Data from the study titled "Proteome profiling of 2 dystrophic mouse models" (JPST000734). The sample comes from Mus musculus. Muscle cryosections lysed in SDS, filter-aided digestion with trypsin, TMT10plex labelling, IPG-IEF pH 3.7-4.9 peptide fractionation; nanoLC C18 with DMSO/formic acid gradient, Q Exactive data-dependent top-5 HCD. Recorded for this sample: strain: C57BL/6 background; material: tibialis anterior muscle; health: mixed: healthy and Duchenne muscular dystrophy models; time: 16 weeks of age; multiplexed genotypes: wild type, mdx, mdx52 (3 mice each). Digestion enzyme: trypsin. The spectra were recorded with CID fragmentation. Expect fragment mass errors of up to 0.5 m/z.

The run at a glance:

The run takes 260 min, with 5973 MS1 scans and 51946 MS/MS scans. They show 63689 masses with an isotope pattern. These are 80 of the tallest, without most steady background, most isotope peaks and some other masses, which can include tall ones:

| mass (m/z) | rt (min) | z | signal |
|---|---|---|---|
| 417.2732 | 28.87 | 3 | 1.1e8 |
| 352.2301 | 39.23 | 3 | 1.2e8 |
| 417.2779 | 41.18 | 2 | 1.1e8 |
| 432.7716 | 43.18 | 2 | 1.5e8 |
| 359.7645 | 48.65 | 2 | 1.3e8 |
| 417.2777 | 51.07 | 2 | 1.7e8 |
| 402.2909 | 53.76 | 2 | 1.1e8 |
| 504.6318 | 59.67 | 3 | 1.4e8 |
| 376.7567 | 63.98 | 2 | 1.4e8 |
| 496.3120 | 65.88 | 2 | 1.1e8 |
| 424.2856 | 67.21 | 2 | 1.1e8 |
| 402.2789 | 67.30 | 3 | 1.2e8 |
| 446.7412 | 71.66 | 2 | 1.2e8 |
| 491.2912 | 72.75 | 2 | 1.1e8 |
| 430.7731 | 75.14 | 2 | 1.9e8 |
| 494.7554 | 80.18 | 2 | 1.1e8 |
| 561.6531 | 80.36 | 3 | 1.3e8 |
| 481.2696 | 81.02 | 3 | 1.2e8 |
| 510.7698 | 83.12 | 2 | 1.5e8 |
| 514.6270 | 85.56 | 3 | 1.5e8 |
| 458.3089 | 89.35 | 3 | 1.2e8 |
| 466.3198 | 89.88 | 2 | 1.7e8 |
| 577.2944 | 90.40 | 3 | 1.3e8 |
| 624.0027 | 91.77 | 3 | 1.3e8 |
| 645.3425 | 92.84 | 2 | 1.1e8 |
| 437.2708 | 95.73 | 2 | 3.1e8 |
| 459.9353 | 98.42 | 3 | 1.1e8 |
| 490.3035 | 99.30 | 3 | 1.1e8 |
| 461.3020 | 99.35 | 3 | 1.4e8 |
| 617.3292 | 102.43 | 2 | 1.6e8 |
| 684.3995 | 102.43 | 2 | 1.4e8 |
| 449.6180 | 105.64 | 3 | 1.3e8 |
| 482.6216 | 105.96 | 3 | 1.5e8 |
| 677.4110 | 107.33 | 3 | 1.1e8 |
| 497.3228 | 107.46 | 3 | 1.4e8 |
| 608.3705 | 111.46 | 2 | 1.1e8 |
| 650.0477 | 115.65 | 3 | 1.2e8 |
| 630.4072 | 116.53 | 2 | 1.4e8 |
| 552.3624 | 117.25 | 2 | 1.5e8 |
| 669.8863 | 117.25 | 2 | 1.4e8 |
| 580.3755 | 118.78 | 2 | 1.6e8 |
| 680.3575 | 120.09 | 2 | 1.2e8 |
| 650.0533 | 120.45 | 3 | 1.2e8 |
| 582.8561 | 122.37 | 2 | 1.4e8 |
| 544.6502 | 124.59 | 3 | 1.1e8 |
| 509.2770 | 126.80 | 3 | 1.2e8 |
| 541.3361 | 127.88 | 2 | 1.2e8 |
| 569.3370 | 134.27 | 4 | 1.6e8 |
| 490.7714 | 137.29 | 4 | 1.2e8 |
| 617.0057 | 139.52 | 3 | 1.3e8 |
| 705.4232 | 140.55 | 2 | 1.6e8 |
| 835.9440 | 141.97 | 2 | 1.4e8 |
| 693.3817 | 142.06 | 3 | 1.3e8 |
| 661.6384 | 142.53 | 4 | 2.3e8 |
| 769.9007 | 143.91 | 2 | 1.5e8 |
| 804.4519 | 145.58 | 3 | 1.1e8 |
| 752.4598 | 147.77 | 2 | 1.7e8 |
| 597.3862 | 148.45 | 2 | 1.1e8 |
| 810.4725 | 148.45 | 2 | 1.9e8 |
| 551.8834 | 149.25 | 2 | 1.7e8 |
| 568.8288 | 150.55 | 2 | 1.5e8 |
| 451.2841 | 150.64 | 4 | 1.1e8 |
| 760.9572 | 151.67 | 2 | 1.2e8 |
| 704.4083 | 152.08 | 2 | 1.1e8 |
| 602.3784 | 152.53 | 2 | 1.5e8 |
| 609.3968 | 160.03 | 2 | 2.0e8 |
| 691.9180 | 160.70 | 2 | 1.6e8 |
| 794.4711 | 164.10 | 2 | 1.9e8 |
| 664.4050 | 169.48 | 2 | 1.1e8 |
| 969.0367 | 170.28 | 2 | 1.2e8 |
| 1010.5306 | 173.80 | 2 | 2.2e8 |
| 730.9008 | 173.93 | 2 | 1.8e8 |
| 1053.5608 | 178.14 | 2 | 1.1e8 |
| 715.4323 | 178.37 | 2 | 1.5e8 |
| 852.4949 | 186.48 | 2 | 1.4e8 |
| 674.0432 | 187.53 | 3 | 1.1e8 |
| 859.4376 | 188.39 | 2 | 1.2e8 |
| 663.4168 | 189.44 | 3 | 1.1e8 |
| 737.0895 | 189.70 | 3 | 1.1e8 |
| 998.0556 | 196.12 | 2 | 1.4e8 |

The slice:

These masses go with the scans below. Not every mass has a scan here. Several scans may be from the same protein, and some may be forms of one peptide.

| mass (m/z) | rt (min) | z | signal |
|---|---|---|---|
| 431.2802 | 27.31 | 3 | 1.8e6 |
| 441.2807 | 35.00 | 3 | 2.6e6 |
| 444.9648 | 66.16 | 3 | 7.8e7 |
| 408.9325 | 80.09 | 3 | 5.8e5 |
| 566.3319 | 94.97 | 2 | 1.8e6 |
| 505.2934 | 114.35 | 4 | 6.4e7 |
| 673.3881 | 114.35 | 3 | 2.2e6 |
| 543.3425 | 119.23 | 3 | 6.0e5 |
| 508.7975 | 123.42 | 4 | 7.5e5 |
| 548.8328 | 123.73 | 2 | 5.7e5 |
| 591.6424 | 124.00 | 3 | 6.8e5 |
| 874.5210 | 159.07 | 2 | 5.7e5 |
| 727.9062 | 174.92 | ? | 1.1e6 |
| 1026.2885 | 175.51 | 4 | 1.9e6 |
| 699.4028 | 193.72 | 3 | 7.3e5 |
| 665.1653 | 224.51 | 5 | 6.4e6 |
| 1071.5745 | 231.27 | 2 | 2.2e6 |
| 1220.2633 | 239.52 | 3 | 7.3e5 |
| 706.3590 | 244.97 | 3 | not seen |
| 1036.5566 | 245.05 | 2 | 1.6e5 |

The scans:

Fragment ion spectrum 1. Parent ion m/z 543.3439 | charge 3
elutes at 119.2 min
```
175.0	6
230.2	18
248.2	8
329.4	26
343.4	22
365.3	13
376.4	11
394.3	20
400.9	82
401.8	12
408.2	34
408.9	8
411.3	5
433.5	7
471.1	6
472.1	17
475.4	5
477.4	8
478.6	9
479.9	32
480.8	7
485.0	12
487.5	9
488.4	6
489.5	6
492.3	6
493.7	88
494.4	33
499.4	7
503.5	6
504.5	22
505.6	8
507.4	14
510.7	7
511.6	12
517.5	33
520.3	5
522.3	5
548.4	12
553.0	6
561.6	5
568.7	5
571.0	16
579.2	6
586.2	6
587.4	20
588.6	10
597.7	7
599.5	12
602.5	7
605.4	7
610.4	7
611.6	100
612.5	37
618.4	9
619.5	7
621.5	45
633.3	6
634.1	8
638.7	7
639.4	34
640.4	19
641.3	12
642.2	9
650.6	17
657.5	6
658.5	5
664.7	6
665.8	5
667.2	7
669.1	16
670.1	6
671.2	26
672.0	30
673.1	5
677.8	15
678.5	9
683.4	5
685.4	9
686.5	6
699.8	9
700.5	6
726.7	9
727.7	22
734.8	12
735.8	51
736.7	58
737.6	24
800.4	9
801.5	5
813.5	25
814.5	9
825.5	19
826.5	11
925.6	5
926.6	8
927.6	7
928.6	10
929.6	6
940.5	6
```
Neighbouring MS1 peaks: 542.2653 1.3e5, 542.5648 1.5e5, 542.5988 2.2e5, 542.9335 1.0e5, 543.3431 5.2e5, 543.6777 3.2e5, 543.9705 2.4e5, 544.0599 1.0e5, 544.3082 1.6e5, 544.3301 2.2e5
Sequence: (+229.16)-VK(+229.16)EPEVTIVR (confident, 99%)
Explained peaks: [(175.0, "y1"), (329.4, "b1"), (408.2, "b3^2"), (472.1, "y8^2"), (571.0, "b6^2"), (587.4, "y5"), (588.6, "y5 isotope"), (621.5, "b7^2"), (650.6, "y9^2"), (669.1, "b8-H2O^2"), (677.8, "b8^2"), (727.7, "b9^2"), (813.5, "y7"), (814.5, "y7 isotope")]

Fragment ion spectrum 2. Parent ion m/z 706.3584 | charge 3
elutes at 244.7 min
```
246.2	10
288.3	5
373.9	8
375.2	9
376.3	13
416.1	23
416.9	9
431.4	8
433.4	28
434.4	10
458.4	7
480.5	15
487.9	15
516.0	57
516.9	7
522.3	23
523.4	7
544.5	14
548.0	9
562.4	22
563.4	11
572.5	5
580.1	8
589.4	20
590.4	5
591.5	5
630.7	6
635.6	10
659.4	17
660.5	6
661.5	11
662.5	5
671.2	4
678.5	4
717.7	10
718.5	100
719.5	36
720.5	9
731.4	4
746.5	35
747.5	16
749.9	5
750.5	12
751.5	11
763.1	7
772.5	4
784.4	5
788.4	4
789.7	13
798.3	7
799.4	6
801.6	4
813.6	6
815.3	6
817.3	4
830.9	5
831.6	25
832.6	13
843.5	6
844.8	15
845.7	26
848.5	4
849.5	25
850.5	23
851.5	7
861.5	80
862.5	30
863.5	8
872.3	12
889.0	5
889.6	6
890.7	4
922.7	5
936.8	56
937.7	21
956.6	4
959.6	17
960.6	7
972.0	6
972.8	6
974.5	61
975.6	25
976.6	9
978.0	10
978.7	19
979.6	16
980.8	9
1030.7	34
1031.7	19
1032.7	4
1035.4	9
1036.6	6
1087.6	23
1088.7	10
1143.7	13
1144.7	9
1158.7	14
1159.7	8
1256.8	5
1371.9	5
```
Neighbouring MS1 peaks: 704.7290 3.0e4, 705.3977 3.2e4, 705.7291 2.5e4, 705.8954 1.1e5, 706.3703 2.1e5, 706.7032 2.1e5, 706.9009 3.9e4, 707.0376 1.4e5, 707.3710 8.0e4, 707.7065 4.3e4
Sequence: unassigned

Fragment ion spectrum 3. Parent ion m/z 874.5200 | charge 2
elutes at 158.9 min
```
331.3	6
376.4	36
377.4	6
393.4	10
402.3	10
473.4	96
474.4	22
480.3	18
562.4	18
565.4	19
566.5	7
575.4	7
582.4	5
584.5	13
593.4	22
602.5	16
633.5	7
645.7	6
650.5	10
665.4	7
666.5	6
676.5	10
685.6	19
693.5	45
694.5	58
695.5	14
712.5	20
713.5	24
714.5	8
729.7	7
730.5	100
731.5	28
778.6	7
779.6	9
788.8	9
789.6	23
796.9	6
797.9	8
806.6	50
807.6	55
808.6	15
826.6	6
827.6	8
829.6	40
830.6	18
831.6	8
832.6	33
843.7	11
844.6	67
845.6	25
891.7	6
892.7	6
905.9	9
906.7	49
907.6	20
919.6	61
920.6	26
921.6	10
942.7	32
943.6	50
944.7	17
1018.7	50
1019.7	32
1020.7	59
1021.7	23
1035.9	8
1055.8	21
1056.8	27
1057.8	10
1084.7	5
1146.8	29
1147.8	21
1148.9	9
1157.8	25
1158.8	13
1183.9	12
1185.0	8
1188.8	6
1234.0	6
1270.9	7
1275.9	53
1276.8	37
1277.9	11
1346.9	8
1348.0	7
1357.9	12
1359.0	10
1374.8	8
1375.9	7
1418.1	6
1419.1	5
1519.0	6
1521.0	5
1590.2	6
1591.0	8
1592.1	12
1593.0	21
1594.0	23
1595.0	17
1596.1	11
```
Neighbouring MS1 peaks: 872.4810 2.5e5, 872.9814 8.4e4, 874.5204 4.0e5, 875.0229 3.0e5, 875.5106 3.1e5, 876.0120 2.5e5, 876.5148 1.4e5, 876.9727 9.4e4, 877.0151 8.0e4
Sequence: (+229.16)-TAYQLLVQEPK(+229.16) (confident, 99%)
Explained peaks: [(331.3, "b1"), (376.4, "y1"), (377.4, "y1 isotope"), (402.3, "b2"), (473.4, "y2"), (474.4, "y2 isotope"), (565.4, "b3"), (566.5, "b3 isotope"), (584.5, "y3-H2O"), (602.5, "y3"), (665.4, "a4"), (676.5, "b4-NH3"), (693.5, "b4"), (712.5, "y4-H2O"), (713.5, "y4-NH3"), (714.5, "y4-NH3 isotope"), (730.5, "y4"), (731.5, "y4 isotope"), (778.6, "a5"), (789.6, "b5-NH3"), (806.6, "b5"), (829.6, "y5"), (830.6, "y5 isotope"), (891.7, "a6"), (919.6, "b6"), (920.6, "b6 isotope"), (942.7, "y6"), (1018.7, "b7"), (1019.7, "b7 isotope"), (1055.8, "y7"), (1146.8, "b8"), (1147.8, "b8 isotope"), (1183.9, "y8"), (1185.0, "y8 isotope"), (1275.9, "b9"), (1276.8, "b9 isotope"), (1346.9, "y9"), (1348.0, "y9 isotope")]

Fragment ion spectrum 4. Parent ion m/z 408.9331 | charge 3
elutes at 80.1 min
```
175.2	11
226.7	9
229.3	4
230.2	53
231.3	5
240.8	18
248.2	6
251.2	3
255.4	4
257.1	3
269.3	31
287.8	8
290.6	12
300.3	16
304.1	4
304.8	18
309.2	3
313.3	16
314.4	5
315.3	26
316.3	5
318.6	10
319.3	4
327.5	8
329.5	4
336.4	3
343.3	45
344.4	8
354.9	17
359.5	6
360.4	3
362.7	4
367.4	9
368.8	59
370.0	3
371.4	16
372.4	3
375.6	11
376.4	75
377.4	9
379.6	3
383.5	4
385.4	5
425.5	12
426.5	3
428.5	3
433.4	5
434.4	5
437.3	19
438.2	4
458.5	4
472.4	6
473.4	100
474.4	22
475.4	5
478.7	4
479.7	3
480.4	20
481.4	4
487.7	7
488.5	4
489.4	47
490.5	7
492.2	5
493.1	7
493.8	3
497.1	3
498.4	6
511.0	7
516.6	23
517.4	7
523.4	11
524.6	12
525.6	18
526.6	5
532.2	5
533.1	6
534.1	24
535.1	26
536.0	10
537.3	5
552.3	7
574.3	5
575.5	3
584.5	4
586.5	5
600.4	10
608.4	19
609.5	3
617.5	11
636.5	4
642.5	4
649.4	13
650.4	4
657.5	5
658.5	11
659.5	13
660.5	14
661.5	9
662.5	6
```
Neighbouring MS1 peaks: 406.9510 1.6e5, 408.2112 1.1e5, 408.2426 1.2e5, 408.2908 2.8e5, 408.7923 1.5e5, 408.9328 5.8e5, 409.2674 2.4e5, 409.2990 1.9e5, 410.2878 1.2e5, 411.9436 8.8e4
Sequence: (+229.16)-LHGAQLK(+229.16) (confident, 99%)
Explained peaks: [(240.8, "b2^2"), (269.3, "b3^2"), (304.8, "b4^2"), (315.3, "a1"), (343.3, "b1"), (368.8, "b5^2"), (376.4, "y1"), (377.4, "y1 isotope"), (425.5, "b6^2"), (480.4, "b2"), (481.4, "b2 isotope"), (489.4, "y2"), (490.5, "y2 isotope"), (537.3, "b3"), (600.4, "y3-NH3"), (608.4, "b4"), (609.5, "b4 isotope"), (617.5, "y3")]

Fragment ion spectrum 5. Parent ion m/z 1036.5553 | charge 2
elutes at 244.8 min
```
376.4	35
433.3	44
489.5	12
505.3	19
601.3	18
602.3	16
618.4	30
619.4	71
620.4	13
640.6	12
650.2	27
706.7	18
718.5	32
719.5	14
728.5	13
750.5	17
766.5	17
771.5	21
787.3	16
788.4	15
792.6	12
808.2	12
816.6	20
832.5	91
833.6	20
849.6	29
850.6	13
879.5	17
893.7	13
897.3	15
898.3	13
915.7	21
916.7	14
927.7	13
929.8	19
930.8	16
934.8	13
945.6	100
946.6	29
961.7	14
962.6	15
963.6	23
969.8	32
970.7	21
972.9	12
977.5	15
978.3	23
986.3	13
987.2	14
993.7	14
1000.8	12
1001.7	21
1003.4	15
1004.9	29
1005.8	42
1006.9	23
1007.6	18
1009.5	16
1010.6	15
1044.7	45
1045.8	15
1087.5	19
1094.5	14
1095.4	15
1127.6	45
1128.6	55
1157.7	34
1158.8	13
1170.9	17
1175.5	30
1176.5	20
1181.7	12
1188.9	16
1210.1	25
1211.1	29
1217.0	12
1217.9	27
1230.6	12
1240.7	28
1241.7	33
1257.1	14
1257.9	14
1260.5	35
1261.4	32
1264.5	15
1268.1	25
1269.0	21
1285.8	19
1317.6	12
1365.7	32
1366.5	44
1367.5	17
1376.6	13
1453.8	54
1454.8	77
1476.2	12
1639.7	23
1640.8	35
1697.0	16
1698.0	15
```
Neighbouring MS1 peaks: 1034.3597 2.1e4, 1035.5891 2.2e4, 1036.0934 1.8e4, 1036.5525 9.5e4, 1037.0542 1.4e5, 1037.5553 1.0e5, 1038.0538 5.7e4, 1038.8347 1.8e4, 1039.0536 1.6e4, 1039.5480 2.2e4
Sequence: (+42.01)-GLSDGEWQLVLNVWGK(+229.16) (confident, 99%)
Explained peaks: [(376.4, "y1"), (433.3, "y2"), (601.3, "b6"), (619.4, "y3"), (620.4, "y3 isotope"), (718.5, "y4"), (719.5, "y4 isotope"), (787.3, "b7"), (832.5, "y5"), (833.6, "y5 isotope"), (897.3, "b8-H2O"), (945.6, "y6"), (946.6, "y6 isotope"), (987.2, "y15^2"), (1044.7, "y7"), (1045.8, "y7 isotope"), (1127.6, "b10"), (1157.7, "y8"), (1158.8, "y8 isotope"), (1240.7, "b11"), (1285.8, "y9"), (1453.8, "b13")]

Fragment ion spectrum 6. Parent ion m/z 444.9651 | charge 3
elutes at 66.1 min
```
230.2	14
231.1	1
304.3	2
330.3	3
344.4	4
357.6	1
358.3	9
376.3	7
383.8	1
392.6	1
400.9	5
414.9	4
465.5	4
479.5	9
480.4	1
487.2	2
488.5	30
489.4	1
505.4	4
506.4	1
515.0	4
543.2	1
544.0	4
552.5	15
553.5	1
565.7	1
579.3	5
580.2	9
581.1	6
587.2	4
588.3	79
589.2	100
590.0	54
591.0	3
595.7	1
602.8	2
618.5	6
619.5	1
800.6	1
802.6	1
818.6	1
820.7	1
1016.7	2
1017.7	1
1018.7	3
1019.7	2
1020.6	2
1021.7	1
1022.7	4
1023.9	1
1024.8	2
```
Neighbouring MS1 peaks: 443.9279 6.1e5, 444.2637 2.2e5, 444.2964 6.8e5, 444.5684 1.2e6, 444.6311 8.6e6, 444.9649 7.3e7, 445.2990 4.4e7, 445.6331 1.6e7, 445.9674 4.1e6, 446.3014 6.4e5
Sequence: (+229.16)-QM(+15.99)LLILK(+229.16) (probable, 90%)
Explained peaks: [(330.3, "a1"), (358.3, "b1 or y4^2"), (376.3, "y1"), (414.9, "y5^2"), (479.5, "b6^2"), (487.2, "b2-H2O"), (488.5, "y6^2"), (505.4, "b2"), (506.4, "b2 isotope"), (618.5, "b3"), (619.5, "b3 isotope")]

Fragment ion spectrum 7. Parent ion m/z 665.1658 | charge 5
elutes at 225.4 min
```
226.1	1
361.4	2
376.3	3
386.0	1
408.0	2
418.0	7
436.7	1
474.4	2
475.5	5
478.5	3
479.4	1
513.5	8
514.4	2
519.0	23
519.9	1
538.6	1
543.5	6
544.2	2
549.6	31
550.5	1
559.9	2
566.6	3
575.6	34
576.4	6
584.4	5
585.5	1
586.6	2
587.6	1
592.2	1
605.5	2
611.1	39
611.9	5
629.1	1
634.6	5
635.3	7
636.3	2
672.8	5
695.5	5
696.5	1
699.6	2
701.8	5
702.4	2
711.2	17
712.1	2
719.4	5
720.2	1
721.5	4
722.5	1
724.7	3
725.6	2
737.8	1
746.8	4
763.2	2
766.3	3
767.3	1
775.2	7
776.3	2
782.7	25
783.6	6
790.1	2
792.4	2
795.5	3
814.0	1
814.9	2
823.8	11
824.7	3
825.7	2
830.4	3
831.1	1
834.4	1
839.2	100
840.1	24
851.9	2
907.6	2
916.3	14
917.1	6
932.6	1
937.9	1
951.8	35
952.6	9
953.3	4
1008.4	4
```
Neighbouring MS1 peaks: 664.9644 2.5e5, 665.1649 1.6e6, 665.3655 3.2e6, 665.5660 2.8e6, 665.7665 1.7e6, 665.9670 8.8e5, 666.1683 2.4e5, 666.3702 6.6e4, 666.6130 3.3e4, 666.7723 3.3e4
Sequence: (+229.16)-VADALANAAGHLDDLPGALSALSDLHAHK(+229.16) (confident, 99%)
Explained peaks: [(376.3, "y1"), (513.5, "y2"), (514.4, "y2 isotope"), (519.0, "y7^2"), (549.6, "y14^3"), (575.6, "y8^2"), (584.4, "y3"), (585.5, "y3 isotope"), (611.1, "b11^2 or y9^2"), (711.2, "y11^2"), (721.5, "y4"), (722.5, "y4 isotope"), (782.7, "b14^2"), (823.8, "y14^2"), (839.2, "b15^2"), (916.3, "b17^2"), (951.8, "b18^2")]

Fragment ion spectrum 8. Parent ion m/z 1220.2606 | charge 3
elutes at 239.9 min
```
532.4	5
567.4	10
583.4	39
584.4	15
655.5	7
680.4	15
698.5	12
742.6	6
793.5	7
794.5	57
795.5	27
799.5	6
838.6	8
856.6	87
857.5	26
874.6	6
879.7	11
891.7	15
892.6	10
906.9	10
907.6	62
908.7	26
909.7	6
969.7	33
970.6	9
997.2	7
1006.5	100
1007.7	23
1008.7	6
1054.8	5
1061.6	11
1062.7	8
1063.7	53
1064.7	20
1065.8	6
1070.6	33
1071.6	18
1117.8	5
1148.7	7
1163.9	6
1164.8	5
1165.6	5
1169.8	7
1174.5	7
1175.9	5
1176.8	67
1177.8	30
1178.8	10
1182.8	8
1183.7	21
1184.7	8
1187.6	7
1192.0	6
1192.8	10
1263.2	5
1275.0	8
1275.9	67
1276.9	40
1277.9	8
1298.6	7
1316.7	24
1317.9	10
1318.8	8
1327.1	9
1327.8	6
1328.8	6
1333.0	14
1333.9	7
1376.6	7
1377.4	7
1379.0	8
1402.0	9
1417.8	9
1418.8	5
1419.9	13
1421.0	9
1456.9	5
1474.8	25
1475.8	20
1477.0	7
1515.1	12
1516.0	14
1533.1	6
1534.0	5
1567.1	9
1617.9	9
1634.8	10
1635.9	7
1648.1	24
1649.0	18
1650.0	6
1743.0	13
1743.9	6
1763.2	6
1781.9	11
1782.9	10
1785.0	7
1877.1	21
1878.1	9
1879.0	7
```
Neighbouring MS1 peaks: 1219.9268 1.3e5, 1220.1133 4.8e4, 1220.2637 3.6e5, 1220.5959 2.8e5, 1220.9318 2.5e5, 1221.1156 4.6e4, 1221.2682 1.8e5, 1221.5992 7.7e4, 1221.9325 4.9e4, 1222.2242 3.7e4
Sequence: (+229.16)-SSYLNIVGLVGSIDN(+0.98)DFC(+57.02)GTDMTIGTDSALHR (likely, 80%) or other (unlikely, 20%)
Explained peaks: [(567.4, "b3"), (583.4, "y5"), (584.4, "y5 isotope"), (680.4, "b4 or y6-H2O"), (698.5, "y6"), (794.5, "b5"), (795.5, "b5 isotope"), (799.5, "y7"), (838.6, "y8-H2O"), (856.6, "y8"), (857.5, "y8 isotope"), (891.7, "y16^2"), (907.6, "b6"), (908.7, "b6 isotope"), (969.7, "y9"), (970.6, "y9 isotope"), (1006.5, "y18^2"), (1063.7, "b8"), (1064.7, "b8 isotope"), (1070.6, "y10"), (1071.6, "y10 isotope"), (1176.8, "b9"), (1177.8, "b9 isotope"), (1183.7, "y11-H2O or y22-H2O^2"), (1192.8, "y22^2"), (1275.9, "b10"), (1276.9, "b10 isotope"), (1316.7, "y12"), (1317.9, "y12 isotope"), (1327.1, "y25^2"), (1333.0, "b11"), (1333.9, "b11 isotope"), (1417.8, "y13"), (1418.8, "y13 isotope"), (1419.9, "b12"), (1421.0, "b12 isotope"), (1474.8, "y14"), (1475.8, "y14 isotope"), (1515.1, "b13-H2O"), (1516.0, "b13-NH3"), (1533.1, "b13"), (1534.0, "b13 isotope"), (1617.9, "b29^2 or y15-NH3"), (1634.8, "y15"), (1635.9, "y15 isotope"), (1648.1, "b14"), (1649.0, "b14 isotope"), (1743.0, "b31^2"), (1763.2, "b15"), (1781.9, "y16"), (1782.9, "y16 isotope")]

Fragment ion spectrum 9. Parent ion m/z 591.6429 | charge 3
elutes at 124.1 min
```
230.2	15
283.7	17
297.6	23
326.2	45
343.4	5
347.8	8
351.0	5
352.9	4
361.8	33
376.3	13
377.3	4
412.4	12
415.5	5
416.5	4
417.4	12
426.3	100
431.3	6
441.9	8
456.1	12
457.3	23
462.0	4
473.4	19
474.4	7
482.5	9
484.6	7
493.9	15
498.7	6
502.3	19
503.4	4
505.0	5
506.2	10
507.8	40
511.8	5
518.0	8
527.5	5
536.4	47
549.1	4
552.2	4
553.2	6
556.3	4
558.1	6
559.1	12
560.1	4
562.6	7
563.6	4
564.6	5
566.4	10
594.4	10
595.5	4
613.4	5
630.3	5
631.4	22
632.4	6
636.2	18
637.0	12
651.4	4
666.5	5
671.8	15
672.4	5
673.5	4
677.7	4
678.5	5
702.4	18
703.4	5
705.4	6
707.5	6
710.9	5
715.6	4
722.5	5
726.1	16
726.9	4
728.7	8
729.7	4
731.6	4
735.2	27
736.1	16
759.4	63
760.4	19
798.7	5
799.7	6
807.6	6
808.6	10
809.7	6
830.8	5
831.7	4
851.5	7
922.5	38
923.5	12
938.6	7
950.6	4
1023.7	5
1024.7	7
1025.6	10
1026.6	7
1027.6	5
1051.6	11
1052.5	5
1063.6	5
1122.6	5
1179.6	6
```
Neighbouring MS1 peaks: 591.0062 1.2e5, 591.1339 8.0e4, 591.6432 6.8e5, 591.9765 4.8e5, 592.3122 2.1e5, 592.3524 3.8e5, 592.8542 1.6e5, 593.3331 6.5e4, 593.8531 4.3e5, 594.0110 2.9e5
Sequence: (+229.16)-IGGHGAEYGAEALE(+14.02)R (probable, 85%) or other (unlikely, 15%)
Explained peaks: [(297.6, "b4^2"), (326.2, "b5^2"), (343.4, "b1"), (361.8, "b6^2"), (417.4, "b7-H2O^2"), (426.3, "b7^2"), (431.3, "y3"), (457.3, "b3"), (462.0, "y8^2"), (502.3, "y4"), (503.4, "y4 isotope"), (507.8, "b8^2"), (536.4, "b9^2"), (594.4, "b4"), (595.5, "b4 isotope"), (613.4, "y5-H2O"), (631.4, "y5"), (632.4, "y5 isotope"), (636.2, "b11^2"), (651.4, "b5"), (671.8, "b12^2"), (702.4, "y6"), (703.4, "y6 isotope"), (722.5, "b6"), (759.4, "y7"), (760.4, "y7 isotope"), (851.5, "b7"), (922.5, "y8"), (923.5, "y8 isotope"), (1051.6, "y9"), (1052.5, "y9 isotope"), (1122.6, "y10"), (1179.6, "y11")]

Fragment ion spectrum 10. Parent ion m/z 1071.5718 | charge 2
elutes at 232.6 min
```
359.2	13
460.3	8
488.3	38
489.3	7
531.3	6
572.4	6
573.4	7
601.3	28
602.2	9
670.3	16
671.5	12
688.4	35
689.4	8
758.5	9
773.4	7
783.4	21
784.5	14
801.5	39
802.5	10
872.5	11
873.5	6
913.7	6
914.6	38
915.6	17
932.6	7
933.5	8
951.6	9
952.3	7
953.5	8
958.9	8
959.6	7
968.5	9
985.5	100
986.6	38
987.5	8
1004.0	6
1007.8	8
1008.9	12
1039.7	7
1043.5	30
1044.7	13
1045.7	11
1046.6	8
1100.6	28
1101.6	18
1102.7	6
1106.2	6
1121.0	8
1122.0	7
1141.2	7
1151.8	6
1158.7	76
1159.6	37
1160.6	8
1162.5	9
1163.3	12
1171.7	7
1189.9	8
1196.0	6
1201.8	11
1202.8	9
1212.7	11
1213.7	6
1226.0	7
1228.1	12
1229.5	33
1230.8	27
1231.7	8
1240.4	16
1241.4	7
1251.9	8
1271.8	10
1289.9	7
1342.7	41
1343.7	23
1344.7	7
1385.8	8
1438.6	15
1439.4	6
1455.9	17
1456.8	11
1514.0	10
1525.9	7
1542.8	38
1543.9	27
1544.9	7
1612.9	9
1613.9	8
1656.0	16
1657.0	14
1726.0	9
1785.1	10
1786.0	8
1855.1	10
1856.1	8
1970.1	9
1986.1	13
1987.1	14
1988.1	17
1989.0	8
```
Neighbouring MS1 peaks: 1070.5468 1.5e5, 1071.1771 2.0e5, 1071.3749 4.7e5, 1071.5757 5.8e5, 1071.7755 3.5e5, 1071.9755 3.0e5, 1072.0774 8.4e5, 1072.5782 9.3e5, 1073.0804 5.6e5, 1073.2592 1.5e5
Sequence: no confident match

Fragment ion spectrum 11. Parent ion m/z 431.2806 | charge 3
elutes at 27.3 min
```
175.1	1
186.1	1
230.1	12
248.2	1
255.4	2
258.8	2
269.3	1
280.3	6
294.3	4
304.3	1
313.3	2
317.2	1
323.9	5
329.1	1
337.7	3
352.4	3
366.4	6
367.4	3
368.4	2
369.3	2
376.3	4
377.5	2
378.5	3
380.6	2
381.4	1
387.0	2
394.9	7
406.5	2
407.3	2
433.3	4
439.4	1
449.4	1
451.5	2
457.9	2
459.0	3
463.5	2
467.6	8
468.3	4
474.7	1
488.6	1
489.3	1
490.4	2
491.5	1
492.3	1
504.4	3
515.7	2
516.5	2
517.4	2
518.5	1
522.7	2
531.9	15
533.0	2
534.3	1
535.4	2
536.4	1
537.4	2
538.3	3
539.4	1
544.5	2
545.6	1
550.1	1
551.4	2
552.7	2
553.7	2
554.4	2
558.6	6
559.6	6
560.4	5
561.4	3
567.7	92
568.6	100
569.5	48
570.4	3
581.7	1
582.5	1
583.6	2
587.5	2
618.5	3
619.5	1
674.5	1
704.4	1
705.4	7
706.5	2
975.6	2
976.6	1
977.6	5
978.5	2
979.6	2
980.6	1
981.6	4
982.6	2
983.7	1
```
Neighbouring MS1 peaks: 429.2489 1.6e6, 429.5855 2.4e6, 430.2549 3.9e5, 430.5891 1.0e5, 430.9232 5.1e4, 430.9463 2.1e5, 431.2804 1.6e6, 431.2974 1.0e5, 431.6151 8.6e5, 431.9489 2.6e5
Sequence: (+229.16)-K(+229.16)SGGAGK(+229.16) (probable, 90%)
Explained peaks: [(294.3, "b1^2"), (337.7, "b2^2"), (366.4, "b3^2"), (376.3, "y1"), (394.9, "b4^2"), (433.3, "y2"), (459.0, "b6^2"), (504.4, "y3"), (618.5, "y5"), (619.5, "y5 isotope"), (705.4, "y6"), (706.5, "y6 isotope")]

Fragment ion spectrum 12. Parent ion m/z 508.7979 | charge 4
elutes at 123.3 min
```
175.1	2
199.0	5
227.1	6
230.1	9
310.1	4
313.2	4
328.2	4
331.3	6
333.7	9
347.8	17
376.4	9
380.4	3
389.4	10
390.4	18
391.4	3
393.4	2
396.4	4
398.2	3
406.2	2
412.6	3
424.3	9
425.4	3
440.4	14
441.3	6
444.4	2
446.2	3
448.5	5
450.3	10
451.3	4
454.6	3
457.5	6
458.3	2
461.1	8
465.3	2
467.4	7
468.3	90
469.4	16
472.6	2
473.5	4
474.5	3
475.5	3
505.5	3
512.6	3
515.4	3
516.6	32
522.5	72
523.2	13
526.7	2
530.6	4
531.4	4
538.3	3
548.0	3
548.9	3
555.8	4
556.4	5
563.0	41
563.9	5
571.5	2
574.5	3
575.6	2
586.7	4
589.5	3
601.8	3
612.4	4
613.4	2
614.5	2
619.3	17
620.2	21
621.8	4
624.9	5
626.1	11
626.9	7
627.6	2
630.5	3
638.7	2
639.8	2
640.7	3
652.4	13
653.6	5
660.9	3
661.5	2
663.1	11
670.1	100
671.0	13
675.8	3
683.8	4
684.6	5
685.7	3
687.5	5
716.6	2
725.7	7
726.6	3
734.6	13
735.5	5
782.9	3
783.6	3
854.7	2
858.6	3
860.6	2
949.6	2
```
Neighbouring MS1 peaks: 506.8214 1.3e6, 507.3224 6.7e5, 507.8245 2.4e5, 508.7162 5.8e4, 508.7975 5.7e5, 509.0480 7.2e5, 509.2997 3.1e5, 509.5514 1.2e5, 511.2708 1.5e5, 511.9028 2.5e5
Sequence: no reliable match

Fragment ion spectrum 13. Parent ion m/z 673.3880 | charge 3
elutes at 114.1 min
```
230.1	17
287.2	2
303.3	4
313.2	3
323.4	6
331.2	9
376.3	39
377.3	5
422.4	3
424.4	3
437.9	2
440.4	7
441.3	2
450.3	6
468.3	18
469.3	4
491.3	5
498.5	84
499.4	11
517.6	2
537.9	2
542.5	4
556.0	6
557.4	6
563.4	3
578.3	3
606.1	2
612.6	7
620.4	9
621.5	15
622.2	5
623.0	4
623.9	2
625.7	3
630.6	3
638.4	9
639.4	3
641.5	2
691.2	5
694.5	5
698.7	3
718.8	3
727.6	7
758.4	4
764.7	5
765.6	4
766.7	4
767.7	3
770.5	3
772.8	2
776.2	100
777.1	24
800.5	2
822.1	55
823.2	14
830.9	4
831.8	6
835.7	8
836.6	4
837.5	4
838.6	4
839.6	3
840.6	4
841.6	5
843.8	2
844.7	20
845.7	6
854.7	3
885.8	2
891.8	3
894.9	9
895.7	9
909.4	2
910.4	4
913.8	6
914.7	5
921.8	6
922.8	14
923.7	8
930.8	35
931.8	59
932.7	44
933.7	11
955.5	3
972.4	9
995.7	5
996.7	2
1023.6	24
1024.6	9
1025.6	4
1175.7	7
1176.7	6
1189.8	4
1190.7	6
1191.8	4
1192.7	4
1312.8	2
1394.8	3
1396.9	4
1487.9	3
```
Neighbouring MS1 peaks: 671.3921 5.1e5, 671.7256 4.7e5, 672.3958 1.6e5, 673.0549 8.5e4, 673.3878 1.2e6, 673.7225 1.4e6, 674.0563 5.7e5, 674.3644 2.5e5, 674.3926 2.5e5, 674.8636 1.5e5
Sequence: (+229.16)-THPETLDK(+229.16)FDK(+229.16) (confident, 99%)
Explained peaks: [(303.3, "a1"), (331.2, "b1"), (376.3, "y1"), (377.3, "y1 isotope"), (440.4, "a2"), (450.3, "b2-H2O"), (468.3, "b2"), (469.3, "b2 isotope"), (491.3, "y2"), (498.5, "y4^2"), (556.0, "y5^2"), (620.4, "y3-H2O"), (621.5, "y3-NH3"), (638.4, "y3"), (639.4, "y3 isotope"), (694.5, "b4"), (727.6, "y8^2"), (776.2, "y9^2"), (822.1, "b10^2"), (835.7, "y10-H2O^2"), (844.7, "y10^2"), (995.7, "y4"), (996.7, "y4 isotope"), (1023.6, "b7"), (1024.6, "b7 isotope")]

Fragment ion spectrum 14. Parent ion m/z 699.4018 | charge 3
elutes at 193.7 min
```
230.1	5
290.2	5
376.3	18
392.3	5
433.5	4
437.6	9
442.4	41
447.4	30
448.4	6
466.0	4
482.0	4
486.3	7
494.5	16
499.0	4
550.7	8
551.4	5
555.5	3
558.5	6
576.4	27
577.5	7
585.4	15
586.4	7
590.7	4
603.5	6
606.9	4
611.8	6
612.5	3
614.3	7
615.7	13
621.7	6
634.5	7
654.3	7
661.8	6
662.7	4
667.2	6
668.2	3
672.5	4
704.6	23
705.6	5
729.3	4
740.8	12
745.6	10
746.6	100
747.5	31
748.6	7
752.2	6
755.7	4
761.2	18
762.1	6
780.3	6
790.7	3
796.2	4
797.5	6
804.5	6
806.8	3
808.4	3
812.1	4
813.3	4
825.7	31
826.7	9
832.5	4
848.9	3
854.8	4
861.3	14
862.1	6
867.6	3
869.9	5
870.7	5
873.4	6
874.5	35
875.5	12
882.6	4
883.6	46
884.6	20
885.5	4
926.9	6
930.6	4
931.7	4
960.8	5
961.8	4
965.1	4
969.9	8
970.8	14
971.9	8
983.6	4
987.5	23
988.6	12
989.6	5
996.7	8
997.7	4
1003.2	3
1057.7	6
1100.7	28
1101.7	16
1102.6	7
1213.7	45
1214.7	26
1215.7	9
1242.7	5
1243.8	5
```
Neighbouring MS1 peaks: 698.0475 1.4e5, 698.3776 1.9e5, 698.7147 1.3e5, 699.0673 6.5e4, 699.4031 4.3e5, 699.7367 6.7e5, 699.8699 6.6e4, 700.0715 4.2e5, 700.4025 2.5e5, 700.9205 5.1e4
Sequence: (+229.16)-QGAVC(+57.02)ELLIHGLEAK(+229.16) (confident, 99%)
Explained peaks: [(376.3, "y1"), (442.4, "y6^2"), (447.4, "y2"), (448.4, "y2 isotope"), (486.3, "b3"), (494.5, "b7^2"), (576.4, "y3"), (577.5, "y3 isotope"), (585.4, "b4"), (586.4, "b4 isotope"), (672.5, "y4-NH3"), (704.6, "b11^2"), (745.6, "b5"), (746.6, "y5"), (747.5, "y5 isotope"), (761.2, "b12^2"), (825.7, "b13^2"), (861.3, "b14^2 or y14-H2O^2"), (874.5, "b6"), (875.5, "b6 isotope"), (883.6, "y6"), (884.6, "y6 isotope"), (987.5, "b7"), (988.6, "b7 isotope"), (996.7, "y7"), (997.7, "y7 isotope"), (1100.7, "b8"), (1101.7, "b8 isotope"), (1213.7, "b9"), (1214.7, "b9 isotope")]

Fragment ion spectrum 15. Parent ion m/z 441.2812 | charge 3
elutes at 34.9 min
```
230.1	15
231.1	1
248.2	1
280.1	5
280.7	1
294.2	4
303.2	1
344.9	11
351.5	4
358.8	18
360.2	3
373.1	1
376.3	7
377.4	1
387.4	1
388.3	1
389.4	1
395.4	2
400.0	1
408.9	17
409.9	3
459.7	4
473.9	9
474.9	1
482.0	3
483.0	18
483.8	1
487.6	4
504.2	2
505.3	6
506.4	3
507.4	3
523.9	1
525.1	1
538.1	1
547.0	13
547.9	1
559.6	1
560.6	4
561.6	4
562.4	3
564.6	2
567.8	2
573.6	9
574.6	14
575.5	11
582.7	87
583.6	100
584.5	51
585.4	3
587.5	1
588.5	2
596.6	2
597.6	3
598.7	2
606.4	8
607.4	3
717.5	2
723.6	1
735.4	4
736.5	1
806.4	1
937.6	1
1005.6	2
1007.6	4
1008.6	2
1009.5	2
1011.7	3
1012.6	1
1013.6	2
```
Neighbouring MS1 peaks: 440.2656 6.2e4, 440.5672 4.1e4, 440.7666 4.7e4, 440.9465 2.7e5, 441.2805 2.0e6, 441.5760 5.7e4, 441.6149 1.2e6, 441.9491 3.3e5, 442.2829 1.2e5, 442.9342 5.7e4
Sequence: (+229.16)-AFGVITQK(+229.16) (probable, 90%)
Explained peaks: [(376.3, "y1"), (377.4, "y1 isotope"), (473.9, "b7^2"), (505.3, "b3"), (506.4, "b3 isotope")]

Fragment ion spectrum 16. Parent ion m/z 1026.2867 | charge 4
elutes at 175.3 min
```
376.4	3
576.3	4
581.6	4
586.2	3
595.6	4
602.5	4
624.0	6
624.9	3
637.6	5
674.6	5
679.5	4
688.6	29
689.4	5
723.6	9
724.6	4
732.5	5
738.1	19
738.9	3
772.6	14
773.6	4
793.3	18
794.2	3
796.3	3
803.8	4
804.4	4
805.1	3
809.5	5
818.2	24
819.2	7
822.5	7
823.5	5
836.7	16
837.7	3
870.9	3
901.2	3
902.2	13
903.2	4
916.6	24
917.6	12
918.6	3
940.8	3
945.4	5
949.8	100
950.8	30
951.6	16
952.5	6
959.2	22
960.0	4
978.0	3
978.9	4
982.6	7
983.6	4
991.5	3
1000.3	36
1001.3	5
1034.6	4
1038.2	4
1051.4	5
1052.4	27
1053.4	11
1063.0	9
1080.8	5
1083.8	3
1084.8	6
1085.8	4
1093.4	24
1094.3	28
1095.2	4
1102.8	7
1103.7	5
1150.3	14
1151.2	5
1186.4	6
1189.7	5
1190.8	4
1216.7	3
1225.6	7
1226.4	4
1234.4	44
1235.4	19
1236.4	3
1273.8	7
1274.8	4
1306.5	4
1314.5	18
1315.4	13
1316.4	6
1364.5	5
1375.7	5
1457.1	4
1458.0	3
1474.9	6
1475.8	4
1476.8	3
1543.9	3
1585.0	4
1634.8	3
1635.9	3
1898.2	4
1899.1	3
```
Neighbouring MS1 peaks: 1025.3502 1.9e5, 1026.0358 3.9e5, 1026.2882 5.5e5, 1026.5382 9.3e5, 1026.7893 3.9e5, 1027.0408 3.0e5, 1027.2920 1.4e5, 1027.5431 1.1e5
Sequence: (+229.16)-AFQFVETHGEVC(+57.02)PAN(+0.98)WTPESPTIK(+229.16)PSPTASK(+229.16) (possible, 60%) or (+229.16)-AFQFVETHGEVC(+57.02)PANWTPESPTIK(+229.16)PSPTASK(+229.16) as its M+1 isotope (unlikely, 25%) or other (unlikely, 15%)
Explained peaks for the first candidate: [(376.4, "y1"), (576.3, "b3"), (688.6, "b10^2"), (732.5, "y5"), (738.1, "b11^2"), (793.3, "y11^2"), (818.2, "b12^2"), (822.5, "b5"), (836.7, "y12^2"), (902.2, "b14^2"), (916.6, "y7"), (917.6, "y7 isotope"), (949.8, "y14^2"), (959.2, "b15^2"), (1000.3, "y15^2"), (1034.6, "b7-H2O"), (1052.4, "b7 or b16^2"), (1063.0, "b24^3"), (1093.4, "y16^2"), (1094.3, "b17-H2O^2 or y26^3"), (1186.4, "y18^2"), (1189.7, "b8"), (1190.8, "b8 isotope"), (1234.4, "y19^2"), (1273.8, "y8"), (1274.8, "y8 isotope"), (1314.5, "y20^2"), (1364.5, "y21^2"), (1375.7, "b10"), (1474.9, "b11"), (1475.8, "b11 isotope"), (1585.0, "y11"), (1634.8, "b12"), (1635.9, "b12 isotope"), (1898.2, "y14"), (1899.1, "y14 isotope")]

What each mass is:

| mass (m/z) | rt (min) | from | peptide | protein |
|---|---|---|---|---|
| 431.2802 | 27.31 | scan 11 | (+229.16)-K(+229.16)SGGAGK(+229.16) | Eef1a2 |
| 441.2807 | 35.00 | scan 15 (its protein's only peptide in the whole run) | (+229.16)-AFGVITQK(+229.16) | Cftr (rests on one peptide) |
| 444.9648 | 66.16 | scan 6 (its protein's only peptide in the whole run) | (+229.16)-QM(+15.99)LLILK(+229.16) | Adck1 (rests on one peptide) |
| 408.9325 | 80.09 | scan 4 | (+229.16)-LHGAQLK(+229.16) | Obscn |
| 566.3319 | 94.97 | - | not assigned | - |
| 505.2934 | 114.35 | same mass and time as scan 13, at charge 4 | (+229.16)-THPETLDK(+229.16)FDK(+229.16) | Mb |
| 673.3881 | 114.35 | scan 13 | (+229.16)-THPETLDK(+229.16)FDK(+229.16) | Mb |
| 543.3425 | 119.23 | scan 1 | (+229.16)-VK(+229.16)EPEVTIVR | Obscn |
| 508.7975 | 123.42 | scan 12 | not assigned | - |
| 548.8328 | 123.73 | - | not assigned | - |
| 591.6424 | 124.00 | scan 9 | (+229.16)-IGGHGAEYGAEALE(+14.02)R | Hba-a1 |
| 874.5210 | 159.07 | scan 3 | (+229.16)-TAYQLLVQEPK(+229.16) | a variant or close relative of Obscn |
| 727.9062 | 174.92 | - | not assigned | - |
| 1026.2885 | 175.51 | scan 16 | (+229.16)-AFQFVETHGEVC(+57.02)PAN(+0.98)WTPESPTIK(+229.16)PSPTASK(+229.16) (uncertain) | Prdx3 |
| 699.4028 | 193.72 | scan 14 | (+229.16)-QGAVC(+57.02)ELLIHGLEAK(+229.16) | Obscn |
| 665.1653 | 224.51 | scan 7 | (+229.16)-VADALANAAGHLDDLPGALSALSDLHAHK(+229.16) | Hba-a1 |
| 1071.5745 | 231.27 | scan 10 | not assigned | - |
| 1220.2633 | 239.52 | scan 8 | (+229.16)-SSYLNIVGLVGSIDN(+0.98)DFC(+57.02)GTDMTIGTDSALHR (uncertain) | Pfkm, if the peptide is right |
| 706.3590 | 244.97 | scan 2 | not assigned | - |
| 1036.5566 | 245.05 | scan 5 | (+42.01)-GLSDGEWQLVLNVWGK(+229.16) | Mb |

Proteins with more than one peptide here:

- Scans 1, 3, 4 and 14: 4 peptides of Obscurin (Obscn, A2AAJ9) or of its close relatives.
- Scans 5 and 13: 2 peptides of Myoglobin (Mb, P04247). These scans cover residues 2-17 and 36-46 of its 154 residues.
- Scans 7 and 9: 2 peptides of Alpha globin 1 (Hba-a1, Q91VB8). These scans cover residues 18-32 and 63-91 of its 142 residues.